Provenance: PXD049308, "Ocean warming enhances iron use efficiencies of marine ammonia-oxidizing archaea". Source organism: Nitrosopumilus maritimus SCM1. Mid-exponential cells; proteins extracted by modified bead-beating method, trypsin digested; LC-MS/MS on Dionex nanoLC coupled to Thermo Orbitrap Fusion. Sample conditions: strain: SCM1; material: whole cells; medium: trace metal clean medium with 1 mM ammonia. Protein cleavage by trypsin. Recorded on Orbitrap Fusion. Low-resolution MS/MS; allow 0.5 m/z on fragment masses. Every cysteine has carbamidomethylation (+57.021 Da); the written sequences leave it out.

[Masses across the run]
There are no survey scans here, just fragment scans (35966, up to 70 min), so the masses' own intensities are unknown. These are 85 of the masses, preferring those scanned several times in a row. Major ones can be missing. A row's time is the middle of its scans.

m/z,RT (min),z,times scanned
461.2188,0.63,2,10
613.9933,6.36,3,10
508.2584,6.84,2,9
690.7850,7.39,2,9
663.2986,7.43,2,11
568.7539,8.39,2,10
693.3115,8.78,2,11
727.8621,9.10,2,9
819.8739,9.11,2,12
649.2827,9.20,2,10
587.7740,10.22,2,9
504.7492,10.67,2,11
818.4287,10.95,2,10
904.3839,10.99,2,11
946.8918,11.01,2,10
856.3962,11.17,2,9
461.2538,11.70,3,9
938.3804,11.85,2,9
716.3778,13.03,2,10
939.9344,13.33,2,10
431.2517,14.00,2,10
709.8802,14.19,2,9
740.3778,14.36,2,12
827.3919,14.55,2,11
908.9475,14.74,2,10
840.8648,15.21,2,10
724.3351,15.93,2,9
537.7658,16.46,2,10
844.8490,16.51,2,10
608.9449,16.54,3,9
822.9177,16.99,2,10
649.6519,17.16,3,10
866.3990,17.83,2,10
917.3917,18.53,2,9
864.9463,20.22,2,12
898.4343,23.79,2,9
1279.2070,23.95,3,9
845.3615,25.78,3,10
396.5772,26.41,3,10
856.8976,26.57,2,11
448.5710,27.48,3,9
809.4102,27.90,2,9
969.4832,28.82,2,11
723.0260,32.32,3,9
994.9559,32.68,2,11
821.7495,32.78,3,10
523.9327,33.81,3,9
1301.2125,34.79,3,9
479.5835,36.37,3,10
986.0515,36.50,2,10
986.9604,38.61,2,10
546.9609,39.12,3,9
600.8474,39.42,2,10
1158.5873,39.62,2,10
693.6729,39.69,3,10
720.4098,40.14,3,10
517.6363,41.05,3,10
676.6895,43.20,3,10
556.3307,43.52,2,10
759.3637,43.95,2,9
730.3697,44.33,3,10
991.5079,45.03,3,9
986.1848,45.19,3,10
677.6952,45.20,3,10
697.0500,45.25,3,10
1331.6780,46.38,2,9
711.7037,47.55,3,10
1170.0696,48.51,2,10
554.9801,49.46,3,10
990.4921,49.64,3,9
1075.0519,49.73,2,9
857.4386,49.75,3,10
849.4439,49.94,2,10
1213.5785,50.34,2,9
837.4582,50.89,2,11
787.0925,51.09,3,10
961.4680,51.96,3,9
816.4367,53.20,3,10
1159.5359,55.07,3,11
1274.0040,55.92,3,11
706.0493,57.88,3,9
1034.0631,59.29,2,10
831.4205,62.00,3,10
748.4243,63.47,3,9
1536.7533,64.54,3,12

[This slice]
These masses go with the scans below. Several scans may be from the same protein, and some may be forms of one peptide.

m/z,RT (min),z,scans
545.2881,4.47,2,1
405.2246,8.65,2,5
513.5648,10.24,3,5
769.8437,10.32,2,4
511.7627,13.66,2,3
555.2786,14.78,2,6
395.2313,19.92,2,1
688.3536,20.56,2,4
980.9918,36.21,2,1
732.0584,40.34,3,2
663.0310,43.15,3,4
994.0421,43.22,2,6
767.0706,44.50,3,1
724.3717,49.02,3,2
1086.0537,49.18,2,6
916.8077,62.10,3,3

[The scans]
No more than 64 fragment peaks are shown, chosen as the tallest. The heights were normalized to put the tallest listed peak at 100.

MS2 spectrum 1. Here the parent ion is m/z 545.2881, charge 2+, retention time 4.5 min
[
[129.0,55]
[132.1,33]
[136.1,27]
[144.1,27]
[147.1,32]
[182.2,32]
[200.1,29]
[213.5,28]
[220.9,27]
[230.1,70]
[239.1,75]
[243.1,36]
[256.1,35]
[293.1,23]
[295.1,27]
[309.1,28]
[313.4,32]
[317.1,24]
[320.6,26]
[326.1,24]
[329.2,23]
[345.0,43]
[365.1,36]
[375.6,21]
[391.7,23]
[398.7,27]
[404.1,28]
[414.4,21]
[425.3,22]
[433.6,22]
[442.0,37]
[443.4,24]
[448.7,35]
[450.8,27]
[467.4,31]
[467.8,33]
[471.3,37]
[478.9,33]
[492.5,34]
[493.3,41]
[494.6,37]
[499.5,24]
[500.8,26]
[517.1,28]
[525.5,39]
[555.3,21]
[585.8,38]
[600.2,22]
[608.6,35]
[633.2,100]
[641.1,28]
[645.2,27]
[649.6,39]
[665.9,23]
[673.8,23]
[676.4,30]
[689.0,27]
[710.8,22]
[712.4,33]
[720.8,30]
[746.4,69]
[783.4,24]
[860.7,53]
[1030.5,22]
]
Top candidate: TQNITQQTR
ID confidence: 99%
Alternative assignments: none found
Ions assigned: y5 = 633.2; b2 = 230.1; y6 = 746.4; y7 = 860.7; y3 = 404.1; y5 2+ = 317.1; b3-H2O = 326.1

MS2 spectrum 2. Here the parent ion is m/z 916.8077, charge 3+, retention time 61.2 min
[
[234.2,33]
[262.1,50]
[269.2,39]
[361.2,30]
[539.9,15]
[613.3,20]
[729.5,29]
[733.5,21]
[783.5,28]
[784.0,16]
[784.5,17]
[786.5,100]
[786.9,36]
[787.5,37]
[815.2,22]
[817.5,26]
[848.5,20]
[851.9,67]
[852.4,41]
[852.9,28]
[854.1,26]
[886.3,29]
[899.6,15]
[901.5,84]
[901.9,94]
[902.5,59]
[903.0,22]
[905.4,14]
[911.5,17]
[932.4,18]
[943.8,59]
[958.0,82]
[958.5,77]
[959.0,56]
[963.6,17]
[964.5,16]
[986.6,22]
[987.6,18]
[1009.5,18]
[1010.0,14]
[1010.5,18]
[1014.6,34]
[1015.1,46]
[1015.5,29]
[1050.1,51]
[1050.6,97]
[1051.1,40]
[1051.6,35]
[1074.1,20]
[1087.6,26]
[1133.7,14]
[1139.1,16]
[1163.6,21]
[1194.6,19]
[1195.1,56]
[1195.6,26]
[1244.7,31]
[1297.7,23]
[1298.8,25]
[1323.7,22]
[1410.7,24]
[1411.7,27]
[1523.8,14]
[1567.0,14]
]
Top candidate: NFVLEKPIHFLSCLSDDGLSTISR
ID confidence: 99%
Alternative assignments: none found
Ions assigned: y10 = 1050.6; y21 2+ = 1195.1; y2 or b2 = 262.1; a2 = 234.2; b3 = 361.2; b19 3+ = 729.5; y13 = 1410.7; y12 = 1323.7; y7 = 733.5; y11 = 1163.6; b10 2+ = 613.3; y8 = 848.5; y18 2+ = 1009.5; y9 = 963.6; b9 2+ = 539.9; y14 = 1523.8

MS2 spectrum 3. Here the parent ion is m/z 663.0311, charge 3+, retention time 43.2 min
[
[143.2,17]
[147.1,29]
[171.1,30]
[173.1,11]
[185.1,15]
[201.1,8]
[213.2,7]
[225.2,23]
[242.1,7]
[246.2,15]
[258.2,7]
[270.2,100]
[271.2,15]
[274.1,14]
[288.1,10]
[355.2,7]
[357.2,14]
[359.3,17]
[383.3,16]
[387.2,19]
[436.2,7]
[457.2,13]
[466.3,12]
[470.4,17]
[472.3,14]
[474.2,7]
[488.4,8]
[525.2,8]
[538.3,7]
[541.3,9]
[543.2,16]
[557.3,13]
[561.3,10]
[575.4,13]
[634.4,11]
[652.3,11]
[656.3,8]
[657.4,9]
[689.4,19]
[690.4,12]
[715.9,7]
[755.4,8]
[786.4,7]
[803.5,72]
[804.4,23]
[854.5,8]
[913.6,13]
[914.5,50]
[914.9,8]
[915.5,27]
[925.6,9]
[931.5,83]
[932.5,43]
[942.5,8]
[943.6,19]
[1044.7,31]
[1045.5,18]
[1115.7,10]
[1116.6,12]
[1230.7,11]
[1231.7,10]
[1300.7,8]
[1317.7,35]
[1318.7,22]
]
Top candidate: GLVISSISDAIQNNSELVK
ID confidence: 99%
Alternative assignments: none found
Ions assigned: b3 = 270.2; y8 = 931.5; y7 = 803.5; y8-NH3 = 914.5; y8 iso1 = 932.5; y12 = 1317.7; y9 = 1044.7; b2 = 171.1; y1 = 147.1; y7 iso1 = 804.4; y12 iso1 = 1318.7; b10 = 943.6; y6 = 689.4; y9 iso1 = 1045.5; y3 = 359.3; b5 = 470.4; a2 = 143.2; b4 = 383.3; y2 = 246.2; b10 2+ = 472.3; y5 = 575.4; b6 = 557.3; y8-H2O = 913.6; y8 2+ = 466.3; y11 = 1230.7; y11 iso1 = 1231.7; y10 = 1115.7; b10-H2O = 925.6; p-H2O 3+ = 657.4; y12-NH3 = 1300.7; b9-H2O = 854.5; y4 = 488.4; y7-NH3 = 786.4; a3 = 242.1; y13 2+ = 715.9

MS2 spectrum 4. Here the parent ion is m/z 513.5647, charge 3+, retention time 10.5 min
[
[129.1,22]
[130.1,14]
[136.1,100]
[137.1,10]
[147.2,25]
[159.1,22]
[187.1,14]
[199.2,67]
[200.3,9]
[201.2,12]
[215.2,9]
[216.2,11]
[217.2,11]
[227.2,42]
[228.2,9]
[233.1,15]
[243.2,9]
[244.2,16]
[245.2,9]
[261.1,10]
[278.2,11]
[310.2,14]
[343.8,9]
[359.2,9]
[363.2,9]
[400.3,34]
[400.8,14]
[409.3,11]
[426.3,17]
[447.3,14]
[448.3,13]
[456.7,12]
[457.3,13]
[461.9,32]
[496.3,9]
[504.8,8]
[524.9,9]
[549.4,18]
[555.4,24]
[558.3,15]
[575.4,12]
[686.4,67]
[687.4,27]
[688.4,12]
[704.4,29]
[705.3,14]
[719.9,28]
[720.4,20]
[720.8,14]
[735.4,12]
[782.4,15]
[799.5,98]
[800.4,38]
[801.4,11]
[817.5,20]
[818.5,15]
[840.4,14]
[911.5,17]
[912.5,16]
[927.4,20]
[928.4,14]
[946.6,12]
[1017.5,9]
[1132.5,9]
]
Top candidate: YNEDAEIEQHYK
ID confidence: 99%
Alternative assignments: none found
Ions assigned: imm(Y) = 136.1; y5-H2O = 686.4; y6-H2O 2+ = 400.3; y5 = 704.4; y5-H2O iso1 = 687.4; y1 = 147.2; y1-H2O = 129.1; y6 = 817.5; y5 iso1 = 705.3; y2 = 310.2; y3 = 447.3; y7 = 946.6; y4 = 575.4; y6 2+ or b7-H2O 2+ = 409.3; b2 = 278.2; b2-NH3 = 261.1; y9 = 1132.5; y8 = 1017.5

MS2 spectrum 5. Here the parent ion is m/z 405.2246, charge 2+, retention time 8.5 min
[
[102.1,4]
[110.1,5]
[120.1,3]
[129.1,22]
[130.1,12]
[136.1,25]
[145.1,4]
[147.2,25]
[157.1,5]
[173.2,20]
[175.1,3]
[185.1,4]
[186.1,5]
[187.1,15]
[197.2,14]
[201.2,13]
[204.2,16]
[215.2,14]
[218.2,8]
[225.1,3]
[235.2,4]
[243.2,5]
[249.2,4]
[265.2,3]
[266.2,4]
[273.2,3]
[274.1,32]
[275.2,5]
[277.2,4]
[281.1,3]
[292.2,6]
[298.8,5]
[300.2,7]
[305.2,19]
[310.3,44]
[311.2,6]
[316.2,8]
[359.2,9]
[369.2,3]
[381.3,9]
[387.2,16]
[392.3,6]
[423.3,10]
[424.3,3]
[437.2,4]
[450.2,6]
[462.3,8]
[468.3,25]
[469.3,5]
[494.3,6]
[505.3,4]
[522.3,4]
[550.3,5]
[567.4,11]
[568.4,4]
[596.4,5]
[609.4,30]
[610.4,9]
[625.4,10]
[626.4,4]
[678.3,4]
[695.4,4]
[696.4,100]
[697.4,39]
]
Top candidate: ISDIYAK
ID confidence: 80%
Alternative assignments: ISGEIYK [10%]
More than one sequence is compatible with the scan.
Ions assigned under the best match: y6 = 696.4; y6 iso1 = 697.4; y5 = 609.4; imm(Y) = 136.1; y1 = 147.2; y1-H2O = 129.1; a2 = 173.2; y5 2+ = 305.2; b2 = 201.2; y5 iso1 = 610.4; y3 = 381.3; y2 = 218.2; b3 = 316.2; y4 = 494.3; y6-H2O = 678.3

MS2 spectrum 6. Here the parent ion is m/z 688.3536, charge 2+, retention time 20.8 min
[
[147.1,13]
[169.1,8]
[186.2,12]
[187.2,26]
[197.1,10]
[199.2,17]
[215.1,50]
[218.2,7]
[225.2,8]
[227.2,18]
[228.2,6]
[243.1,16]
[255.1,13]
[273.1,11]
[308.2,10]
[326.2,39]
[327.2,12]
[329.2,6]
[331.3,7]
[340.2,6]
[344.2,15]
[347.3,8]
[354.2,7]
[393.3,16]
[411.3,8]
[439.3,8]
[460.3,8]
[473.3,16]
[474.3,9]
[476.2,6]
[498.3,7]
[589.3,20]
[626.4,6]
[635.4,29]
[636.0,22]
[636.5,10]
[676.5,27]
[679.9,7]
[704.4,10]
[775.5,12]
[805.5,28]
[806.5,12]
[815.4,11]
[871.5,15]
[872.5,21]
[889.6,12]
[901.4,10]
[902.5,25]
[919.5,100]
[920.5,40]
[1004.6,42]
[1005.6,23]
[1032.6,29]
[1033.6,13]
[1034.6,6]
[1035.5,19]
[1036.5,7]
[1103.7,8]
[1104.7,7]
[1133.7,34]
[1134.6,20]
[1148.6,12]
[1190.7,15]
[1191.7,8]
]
Top candidate: ELTINTDEELAK
ID confidence: 99%
Alternative assignments: none found
Ions assigned: y8 = 919.5; a2 = 215.1; y8 iso1 = 920.5; b3-H2O = 326.2; y10 = 1133.7; y9 = 1032.6; y7 = 805.5; y8-NH3 = 902.5; y5 = 589.3; y10 iso1 = 1134.6; b2 = 243.1; b3 = 344.2; y9 iso1 = 1033.6; y1 = 147.1; y7 iso1 = 806.5; y6 = 704.4; b4-H2O = 439.3; b2-H2O = 225.2; y4 = 460.3; y2 = 218.2; y3 = 331.3

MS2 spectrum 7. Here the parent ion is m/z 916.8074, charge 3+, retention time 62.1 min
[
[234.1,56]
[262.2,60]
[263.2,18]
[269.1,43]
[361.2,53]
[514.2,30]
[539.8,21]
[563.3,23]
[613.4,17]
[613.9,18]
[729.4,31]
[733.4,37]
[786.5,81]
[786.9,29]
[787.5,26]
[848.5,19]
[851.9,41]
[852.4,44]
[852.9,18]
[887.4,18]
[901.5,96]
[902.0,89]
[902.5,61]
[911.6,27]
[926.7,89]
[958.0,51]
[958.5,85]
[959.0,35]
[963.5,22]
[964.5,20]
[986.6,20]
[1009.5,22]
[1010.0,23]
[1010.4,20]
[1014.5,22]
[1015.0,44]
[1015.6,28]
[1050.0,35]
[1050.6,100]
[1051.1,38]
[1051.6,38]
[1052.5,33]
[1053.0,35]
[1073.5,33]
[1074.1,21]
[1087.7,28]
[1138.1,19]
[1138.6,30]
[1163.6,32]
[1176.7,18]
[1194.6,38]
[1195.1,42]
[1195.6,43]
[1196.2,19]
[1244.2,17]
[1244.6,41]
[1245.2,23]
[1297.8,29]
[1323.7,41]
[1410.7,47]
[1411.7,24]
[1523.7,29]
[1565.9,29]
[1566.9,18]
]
Same precursor as scan 2. Shared peaks include scan 2's y9, y10, y11, y12, y13, y14, y18 2+ and y21 2+.
Top candidate: NFVLEKPIHFLSCLSDDGLSTISR
ID confidence: 99%
Alternative assignments: none found
Ions assigned: y10 = 1050.6; y2 or b2 = 262.2; a2 = 234.1; b3 = 361.2; y13 = 1410.7; y12 = 1323.7; y21 2+ = 1194.6; y7 = 733.4; y19 2+ = 1073.5; y11 = 1163.6; b19 3+ = 729.4; y14 = 1523.7; y13 iso1 = 1411.7; y5 = 563.3; y9 = 963.5; y18 2+ = 1009.5; b9 2+ = 539.8; y8 = 848.5; y20 2+ = 1138.1; b10 2+ = 613.4; y22 2+ or b22 2+ = 1244.2

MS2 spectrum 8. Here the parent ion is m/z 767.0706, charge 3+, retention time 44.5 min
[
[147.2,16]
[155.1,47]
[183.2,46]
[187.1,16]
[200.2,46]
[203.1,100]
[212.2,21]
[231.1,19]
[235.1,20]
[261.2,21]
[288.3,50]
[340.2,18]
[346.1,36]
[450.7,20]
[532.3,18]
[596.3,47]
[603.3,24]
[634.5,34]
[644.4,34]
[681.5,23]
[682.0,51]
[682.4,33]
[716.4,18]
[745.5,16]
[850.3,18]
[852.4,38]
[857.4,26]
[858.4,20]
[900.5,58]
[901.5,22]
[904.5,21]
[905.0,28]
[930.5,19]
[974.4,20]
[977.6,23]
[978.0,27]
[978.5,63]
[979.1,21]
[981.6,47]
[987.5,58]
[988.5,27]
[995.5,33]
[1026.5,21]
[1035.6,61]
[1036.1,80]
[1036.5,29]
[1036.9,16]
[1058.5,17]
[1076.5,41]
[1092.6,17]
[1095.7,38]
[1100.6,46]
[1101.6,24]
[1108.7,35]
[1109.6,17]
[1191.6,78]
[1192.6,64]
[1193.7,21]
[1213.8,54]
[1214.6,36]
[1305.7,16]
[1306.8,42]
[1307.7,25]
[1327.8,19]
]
Top candidate: KDSLSIYSTLPIEMSPLYNK
ID confidence: 99%
Alternative assignments: none found
Ions assigned: y10 = 1191.6; y10 iso1 = 1192.6; b9-NH3 = 978.5; y10 2+ = 596.3; y8 = 981.6; y7 = 852.4; b10 = 1108.7; b6 = 644.4; y5 = 634.5; b9 = 995.5; b11 2+ = 603.3; b9-H2O = 977.6; y2 = 261.2; b10 iso1 = 1109.6; y1 = 147.2

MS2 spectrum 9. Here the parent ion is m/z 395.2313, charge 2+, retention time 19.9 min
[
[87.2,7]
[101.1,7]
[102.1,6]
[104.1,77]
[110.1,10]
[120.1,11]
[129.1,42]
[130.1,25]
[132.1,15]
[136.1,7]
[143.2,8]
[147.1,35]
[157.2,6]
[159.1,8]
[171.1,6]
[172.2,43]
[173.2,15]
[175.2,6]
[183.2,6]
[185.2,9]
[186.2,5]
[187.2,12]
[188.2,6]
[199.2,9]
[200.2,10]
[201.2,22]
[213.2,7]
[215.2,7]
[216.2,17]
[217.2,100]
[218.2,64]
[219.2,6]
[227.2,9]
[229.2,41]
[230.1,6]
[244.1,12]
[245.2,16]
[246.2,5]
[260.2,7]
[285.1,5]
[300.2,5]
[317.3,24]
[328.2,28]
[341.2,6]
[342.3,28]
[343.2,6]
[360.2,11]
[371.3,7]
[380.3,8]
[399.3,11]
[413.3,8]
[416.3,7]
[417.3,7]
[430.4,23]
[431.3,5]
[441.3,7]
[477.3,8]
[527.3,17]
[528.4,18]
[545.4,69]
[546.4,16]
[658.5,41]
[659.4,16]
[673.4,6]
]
Top candidate: MLDLVAK
ID confidence: 99%
Alternative assignments: none found
Ions assigned: a2 = 217.2; y5 = 545.4; y2 = 218.2; y1-H2O = 129.1; y6 = 658.5; y1 = 147.1; b3-H2O = 342.3; y3 = 317.3; y4 = 430.4; y2-NH3 = 201.2; y5-NH3 = 528.4; y5-H2O = 527.3; y5 iso1 = 546.4; y6 iso1 = 659.4; b2 = 245.2; b3 = 360.2; y2-H2O = 200.2; b2-H2O = 227.2; y4-NH3 = 413.3; y3-NH3 = 300.2; y4 iso1 = 431.3

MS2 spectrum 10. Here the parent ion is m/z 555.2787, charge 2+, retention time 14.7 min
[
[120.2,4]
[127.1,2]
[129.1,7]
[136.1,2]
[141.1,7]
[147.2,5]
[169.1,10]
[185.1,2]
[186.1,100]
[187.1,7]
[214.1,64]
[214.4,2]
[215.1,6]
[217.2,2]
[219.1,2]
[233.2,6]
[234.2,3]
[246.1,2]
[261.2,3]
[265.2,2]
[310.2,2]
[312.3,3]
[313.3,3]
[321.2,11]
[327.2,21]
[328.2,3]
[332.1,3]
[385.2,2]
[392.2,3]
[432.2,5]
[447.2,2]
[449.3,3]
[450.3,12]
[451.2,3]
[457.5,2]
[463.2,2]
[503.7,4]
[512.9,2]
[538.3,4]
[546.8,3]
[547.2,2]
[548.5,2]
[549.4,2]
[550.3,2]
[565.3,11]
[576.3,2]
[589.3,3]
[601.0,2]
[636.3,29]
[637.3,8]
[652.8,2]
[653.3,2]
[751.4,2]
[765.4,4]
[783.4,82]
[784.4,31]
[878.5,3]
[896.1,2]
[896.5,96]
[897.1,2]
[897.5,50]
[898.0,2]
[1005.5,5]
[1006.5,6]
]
Top candidate: NVIFADESSK
ID confidence: 99%
Alternative assignments: none found
Ions assigned: a2 = 186.1; y8 = 896.5; y7 = 783.4; b2 = 214.1; y7 iso1 = 784.4; y6 = 636.3; b3 = 327.2; y4 = 450.3; y3 = 321.2; y5 = 565.3; y6 iso1 = 637.3; y1-H2O = 129.1; y1 = 147.2; y4-H2O = 432.2; y7-H2O = 765.4; imm(F) = 120.2; y2 = 234.2; y8-H2O = 878.5; y7 2+ = 392.2; y4 iso1 = 451.2; b3-NH3 = 310.2

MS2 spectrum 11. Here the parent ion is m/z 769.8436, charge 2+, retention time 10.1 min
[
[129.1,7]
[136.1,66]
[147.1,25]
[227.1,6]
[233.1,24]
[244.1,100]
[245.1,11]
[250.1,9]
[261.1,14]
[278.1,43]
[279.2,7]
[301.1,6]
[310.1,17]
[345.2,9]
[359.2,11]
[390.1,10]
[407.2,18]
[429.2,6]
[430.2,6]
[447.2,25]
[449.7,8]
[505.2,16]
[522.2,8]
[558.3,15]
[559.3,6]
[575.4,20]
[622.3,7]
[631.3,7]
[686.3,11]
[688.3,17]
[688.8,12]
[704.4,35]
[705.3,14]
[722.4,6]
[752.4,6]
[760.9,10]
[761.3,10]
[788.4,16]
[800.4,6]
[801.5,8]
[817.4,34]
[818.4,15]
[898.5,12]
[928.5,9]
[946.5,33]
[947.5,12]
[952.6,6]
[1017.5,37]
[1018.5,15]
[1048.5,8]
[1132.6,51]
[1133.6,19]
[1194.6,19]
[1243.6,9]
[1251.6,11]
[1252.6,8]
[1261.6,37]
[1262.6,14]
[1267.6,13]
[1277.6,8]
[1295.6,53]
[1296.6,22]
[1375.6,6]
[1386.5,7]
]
The same neutral mass as scan 4, in a different charge state and at about the same time. The peaks in common include that scan's y2, y3, y4, y5, y6, y7, y8 and y9.
Top candidate: YNEDAEIEQHYK
ID confidence: 99%
Alternative assignments: none found
Ions assigned: y9 = 1132.6; b2 = 278.1; y10 = 1261.6; y8 = 1017.5; y5 = 704.4; y6 = 817.4; y7 = 946.5; y1 = 147.1; y3 = 447.2; y4 = 575.4; y9 iso1 = 1133.6; b3 = 407.2; y2 = 310.1; b4-NH3 = 505.2; y8 iso1 = 1018.5; y6 iso1 = 818.4; y4-NH3 = 558.3; b2-NH3 = 261.1; y10 iso1 = 1262.6; y5 iso1 = 705.3; y7 iso1 = 947.5; y5-H2O = 686.3; b3-NH3 = 390.1; p-H2O 2+ = 760.9; y7-H2O = 928.5; y10-H2O = 1243.6; a2 = 250.1; b4 = 522.2; y10 2+ = 631.3; y10-H2O 2+ = 622.3; y1-H2O = 129.1; y4-NH3 iso1 = 559.3; y3-H2O = 429.2; y6-NH3 = 800.4; b6 = 722.4

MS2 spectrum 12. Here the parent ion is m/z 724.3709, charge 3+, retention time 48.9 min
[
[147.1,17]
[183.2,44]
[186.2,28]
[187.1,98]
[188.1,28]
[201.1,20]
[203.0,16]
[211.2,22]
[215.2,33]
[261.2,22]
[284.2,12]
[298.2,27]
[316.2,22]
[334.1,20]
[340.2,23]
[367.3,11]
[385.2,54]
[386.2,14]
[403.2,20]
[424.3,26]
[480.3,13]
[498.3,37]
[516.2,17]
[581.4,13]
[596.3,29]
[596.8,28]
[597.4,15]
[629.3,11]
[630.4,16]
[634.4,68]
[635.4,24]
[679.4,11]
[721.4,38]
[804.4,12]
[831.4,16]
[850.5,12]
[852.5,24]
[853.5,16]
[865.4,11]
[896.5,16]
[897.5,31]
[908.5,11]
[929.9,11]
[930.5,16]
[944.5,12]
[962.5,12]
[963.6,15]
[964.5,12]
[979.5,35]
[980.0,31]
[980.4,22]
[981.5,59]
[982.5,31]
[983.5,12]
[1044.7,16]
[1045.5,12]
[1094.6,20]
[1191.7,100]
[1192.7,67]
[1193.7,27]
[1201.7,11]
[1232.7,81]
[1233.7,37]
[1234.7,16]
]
Against scan 8, the neutral mass is about 128.10 Da lighter. The peaks in common include that scan's y1, y2, y5, y7, y8 and y10. Moved by the same mass: that scan's b6 to 516.2 (b5 here).
Top candidate: DSLSIYSTLPIEMSPLYNK
ID confidence: 99%
Alternative assignments: none found
Ions assigned: y10 = 1191.7; y5 = 634.4; y10 iso1 = 1192.7; y8 = 981.5; b4-H2O = 385.2; y6 = 721.4; b5-H2O = 498.3; y8 iso1 = 982.5; b3-H2O = 298.2; y3 = 424.3; y5 iso1 = 635.4; y7 = 852.5; b3 = 316.2; y2 = 261.2; b4 = 403.2; y9 = 1094.6; b5 = 516.2; y1 = 147.1; y7 iso1 = 853.5; b2 = 203.0; b4-H2O iso1 = 386.2; b9-H2O = 962.5; b6 = 679.4; b16-H2O 2+ = 865.4

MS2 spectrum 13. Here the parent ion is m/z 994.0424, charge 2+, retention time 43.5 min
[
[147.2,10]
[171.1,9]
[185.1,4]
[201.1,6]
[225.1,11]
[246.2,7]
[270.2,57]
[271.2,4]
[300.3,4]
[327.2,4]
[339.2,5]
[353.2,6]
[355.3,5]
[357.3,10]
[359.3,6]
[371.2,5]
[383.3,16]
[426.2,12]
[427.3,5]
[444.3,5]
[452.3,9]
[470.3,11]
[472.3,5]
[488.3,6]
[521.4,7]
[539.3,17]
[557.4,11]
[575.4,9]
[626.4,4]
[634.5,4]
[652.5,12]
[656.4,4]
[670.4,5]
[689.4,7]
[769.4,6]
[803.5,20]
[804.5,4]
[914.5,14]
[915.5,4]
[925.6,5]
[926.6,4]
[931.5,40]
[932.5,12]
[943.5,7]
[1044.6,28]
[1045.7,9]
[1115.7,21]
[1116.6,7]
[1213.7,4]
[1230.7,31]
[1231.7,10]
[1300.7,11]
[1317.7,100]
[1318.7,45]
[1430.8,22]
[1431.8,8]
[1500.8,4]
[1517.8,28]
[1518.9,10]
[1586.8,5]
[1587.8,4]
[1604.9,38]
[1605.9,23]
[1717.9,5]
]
The same neutral mass as scan 3, at another charge and at about the same time. The peaks in common include that scan's y5, y6, y7, y8, y9, y10, y11 and y12.
Top candidate: GLVISSISDAIQNNSELVK
ID confidence: 99%
Alternative assignments: none found
Ions assigned: y12 = 1317.7; b3 = 270.2; y12 iso1 = 1318.7; y8 = 931.5; y15 = 1604.9; y11 = 1230.7; y9 = 1044.6; y14 = 1517.8; y15 iso1 = 1605.9; y13 = 1430.8; y10 = 1115.7; y7 = 803.5; b6-H2O = 539.3; b4 = 383.3; y8-NH3 = 914.5; b7-H2O = 652.5; y8 iso1 = 932.5; b5 = 470.3; y12-NH3 = 1300.7; b6 = 557.4; y14 iso1 = 1518.9; y11 iso1 = 1231.7; y1 = 147.2; b5-H2O = 452.3; b2 = 171.1; y5 = 575.4; y9 iso1 = 1045.7; y13 iso1 = 1431.8; b10 = 943.5; y10 iso1 = 1116.6; y2 = 246.2; y6 = 689.4; y3 = 359.3; y4 = 488.3; a4 = 355.3; b7 = 670.4; b10-H2O = 925.6; y15-H2O = 1586.8; y16 = 1717.9; y8-NH3 iso1 = 915.5; y14-NH3 = 1500.8; y7 iso1 = 804.5; y11-NH3 = 1213.7

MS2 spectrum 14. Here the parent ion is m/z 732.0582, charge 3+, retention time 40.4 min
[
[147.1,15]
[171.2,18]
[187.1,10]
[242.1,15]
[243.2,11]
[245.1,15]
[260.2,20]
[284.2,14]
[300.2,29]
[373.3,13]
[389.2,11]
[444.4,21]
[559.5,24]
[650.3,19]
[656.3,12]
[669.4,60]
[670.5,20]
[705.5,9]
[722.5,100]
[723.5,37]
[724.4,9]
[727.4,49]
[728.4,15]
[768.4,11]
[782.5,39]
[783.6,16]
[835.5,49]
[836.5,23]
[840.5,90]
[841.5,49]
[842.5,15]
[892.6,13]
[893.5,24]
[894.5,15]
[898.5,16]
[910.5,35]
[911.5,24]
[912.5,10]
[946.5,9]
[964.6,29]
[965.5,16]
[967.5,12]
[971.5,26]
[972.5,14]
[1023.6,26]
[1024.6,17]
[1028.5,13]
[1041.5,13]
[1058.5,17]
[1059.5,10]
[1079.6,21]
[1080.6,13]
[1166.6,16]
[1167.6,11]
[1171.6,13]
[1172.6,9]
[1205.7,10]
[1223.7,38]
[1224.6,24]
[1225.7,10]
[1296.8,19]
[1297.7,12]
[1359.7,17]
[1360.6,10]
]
Top candidate: LGELENEICIIQIGTNIHK
ID confidence: 99%
Alternative assignments: none found
Ions assigned: y6 = 669.4; y7 = 782.5; y8 = 910.5; b3 = 300.2; y9 = 1023.6; y8-NH3 = 893.5; y8 iso1 = 911.5; y6 iso1 = 670.5; y11 = 1296.8; b2 = 171.2; b9 = 1058.5; b8 = 898.5; y7 iso1 = 783.6; y1 = 147.1; y8-NH3 iso1 = 894.5; y2 = 284.2; y18 2+ or b9-NH3 = 1041.5; b10 = 1171.6; b6 = 656.3; y11 iso1 = 1297.7; b7-NH3 = 768.4; b9 iso1 = 1059.5; y12 2+ = 705.5; b10 iso1 = 1172.6

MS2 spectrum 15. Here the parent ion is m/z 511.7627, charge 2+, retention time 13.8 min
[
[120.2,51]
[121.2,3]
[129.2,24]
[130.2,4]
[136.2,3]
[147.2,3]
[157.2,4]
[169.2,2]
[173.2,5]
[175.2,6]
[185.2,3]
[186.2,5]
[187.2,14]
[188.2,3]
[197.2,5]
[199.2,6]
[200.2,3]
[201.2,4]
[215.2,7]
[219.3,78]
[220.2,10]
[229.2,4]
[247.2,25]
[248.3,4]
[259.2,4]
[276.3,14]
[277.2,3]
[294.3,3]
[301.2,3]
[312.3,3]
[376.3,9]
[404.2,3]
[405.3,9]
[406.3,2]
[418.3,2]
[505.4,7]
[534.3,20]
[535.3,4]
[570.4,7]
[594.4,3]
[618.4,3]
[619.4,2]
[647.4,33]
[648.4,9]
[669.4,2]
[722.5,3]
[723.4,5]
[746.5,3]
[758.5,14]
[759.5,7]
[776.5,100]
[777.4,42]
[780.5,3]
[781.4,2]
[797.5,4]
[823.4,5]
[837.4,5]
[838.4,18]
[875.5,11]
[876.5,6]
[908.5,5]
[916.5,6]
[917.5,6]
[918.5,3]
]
Top candidate: FVEIEETR
ID confidence: 99%
Alternative assignments: none found
Ions assigned: y6 = 776.5; a2 = 219.3; y6 iso1 = 777.4; y5 = 647.4; b2 = 247.2; y4 = 534.3; y2 = 276.3; y6-H2O = 758.5; y7 = 875.5; b3 = 376.3; y5 iso1 = 648.4; y3 = 405.3; y1 = 175.2; y7 iso1 = 876.5; y4 iso1 = 535.3; b2-H2O = 229.2; y1-H2O = 157.2; b5 = 618.4; y3 iso1 = 406.3

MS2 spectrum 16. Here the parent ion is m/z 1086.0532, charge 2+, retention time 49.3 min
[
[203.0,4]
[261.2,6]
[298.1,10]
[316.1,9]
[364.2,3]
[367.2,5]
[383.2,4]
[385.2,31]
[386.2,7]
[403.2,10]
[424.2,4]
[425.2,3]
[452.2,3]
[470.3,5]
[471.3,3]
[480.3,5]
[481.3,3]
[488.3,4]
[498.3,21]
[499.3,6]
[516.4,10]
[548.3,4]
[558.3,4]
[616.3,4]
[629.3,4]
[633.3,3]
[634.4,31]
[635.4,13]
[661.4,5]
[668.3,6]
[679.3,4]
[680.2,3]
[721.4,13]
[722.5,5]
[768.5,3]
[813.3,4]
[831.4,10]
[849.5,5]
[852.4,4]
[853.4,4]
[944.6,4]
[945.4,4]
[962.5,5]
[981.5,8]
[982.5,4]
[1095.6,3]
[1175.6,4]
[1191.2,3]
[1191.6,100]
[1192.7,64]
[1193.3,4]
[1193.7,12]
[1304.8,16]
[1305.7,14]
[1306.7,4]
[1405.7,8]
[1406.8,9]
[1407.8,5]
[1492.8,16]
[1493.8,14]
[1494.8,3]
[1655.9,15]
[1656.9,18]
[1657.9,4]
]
Same neutral mass as scan 12, at another charge and at about the same time. The peaks in common include scan 12's b6, y2, y3, y5, y6, y7, y8 and y10.
Top candidate: DSLSIYSTLPIEMSPLYNK
ID confidence: 99%
Alternative assignments: none found
Ions assigned: y10 = 1191.6; y10 iso1 = 1192.7; b4-H2O = 385.2; y5 = 634.4; b5-H2O = 498.3; y14 iso1 = 1656.9; y13 = 1492.8; y11 = 1304.8; y14 = 1655.9; y11 iso1 = 1305.7; y13 iso1 = 1493.8; y5 iso1 = 635.4; y6 = 721.4; b4 = 403.2; b3-H2O = 298.1; b5 = 516.4; b3 = 316.1; y8 = 981.5; y12 = 1405.7; y2 = 261.2; y6 iso1 = 722.5; b8-H2O = 849.5; b6-H2O = 661.4; b9-H2O = 962.5; y3 = 424.2; b6 = 679.3; a5 = 488.3; b2 = 203.0; y8 iso1 = 982.5; y7 = 852.4

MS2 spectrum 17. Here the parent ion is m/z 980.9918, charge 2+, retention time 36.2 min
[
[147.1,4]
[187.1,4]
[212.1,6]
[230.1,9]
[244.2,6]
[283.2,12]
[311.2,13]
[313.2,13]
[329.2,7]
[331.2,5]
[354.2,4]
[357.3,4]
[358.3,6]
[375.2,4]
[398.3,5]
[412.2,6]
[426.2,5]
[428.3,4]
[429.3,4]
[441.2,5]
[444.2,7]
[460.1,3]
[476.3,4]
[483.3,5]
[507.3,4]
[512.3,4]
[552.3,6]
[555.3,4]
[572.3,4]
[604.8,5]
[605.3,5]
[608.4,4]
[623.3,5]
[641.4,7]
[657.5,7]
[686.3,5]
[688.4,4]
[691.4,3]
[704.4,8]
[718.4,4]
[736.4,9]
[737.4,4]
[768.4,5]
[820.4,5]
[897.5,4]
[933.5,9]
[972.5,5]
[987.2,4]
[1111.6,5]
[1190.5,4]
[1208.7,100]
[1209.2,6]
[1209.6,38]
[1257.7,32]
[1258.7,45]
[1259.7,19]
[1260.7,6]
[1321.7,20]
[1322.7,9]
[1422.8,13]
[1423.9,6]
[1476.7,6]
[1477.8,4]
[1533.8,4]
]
Top candidate: not identified

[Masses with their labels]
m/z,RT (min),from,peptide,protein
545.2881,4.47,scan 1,TQNITQQTR,pdaD
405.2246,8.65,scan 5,ISDIYAK (uncertain),"cca, if the peptide is right"
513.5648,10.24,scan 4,YNEDAEIEQHYK,FeS assembly protein SufD (A9A1A6)
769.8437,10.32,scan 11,YNEDAEIEQHYK,FeS assembly protein SufD (A9A1A6)
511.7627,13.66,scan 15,FVEIEETR,FeS assembly protein SufD (A9A1A6)
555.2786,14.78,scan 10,NVIFADESSK,FeS assembly protein SufD (A9A1A6)
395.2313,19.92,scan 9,MLDLVAK,pdaD
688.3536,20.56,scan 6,ELTINTDEELAK,FeS assembly protein SufD (A9A1A6)
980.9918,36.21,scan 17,no label,-
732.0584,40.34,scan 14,LGELENEICIIQIGTNIHK,FeS assembly protein SufD (A9A1A6)
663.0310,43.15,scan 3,GLVISSISDAIQNNSELVK,FeS assembly protein SufD (A9A1A6)
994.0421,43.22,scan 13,GLVISSISDAIQNNSELVK,FeS assembly protein SufD (A9A1A6)
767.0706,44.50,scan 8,KDSLSIYSTLPIEMSPLYNK,FeS assembly protein SufD (A9A1A6)
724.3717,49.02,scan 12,DSLSIYSTLPIEMSPLYNK,FeS assembly protein SufD (A9A1A6)
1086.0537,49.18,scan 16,DSLSIYSTLPIEMSPLYNK,FeS assembly protein SufD (A9A1A6)
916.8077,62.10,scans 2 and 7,NFVLEKPIHFLSCLSDDGLSTISR,FeS assembly protein SufD (A9A1A6)

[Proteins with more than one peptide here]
- Scans 1 and 9: 2 peptides of Pyruvoyl-dependent arginine decarboxylase (pdaD, A9A5S1). These scans cover residues 1-7 and 157-165 of its 183 residues.
- Scans 2, 3, 4, 6, 7, 8, 10, 11, 12, 13, 14, 15 and 16: 9 peptides of FeS assembly protein SufD (Nmar_0496, A9A1A6). These scans cover residues 32-51, 81-99, 110-128, 160-193 and 433-464 of its 466 residues.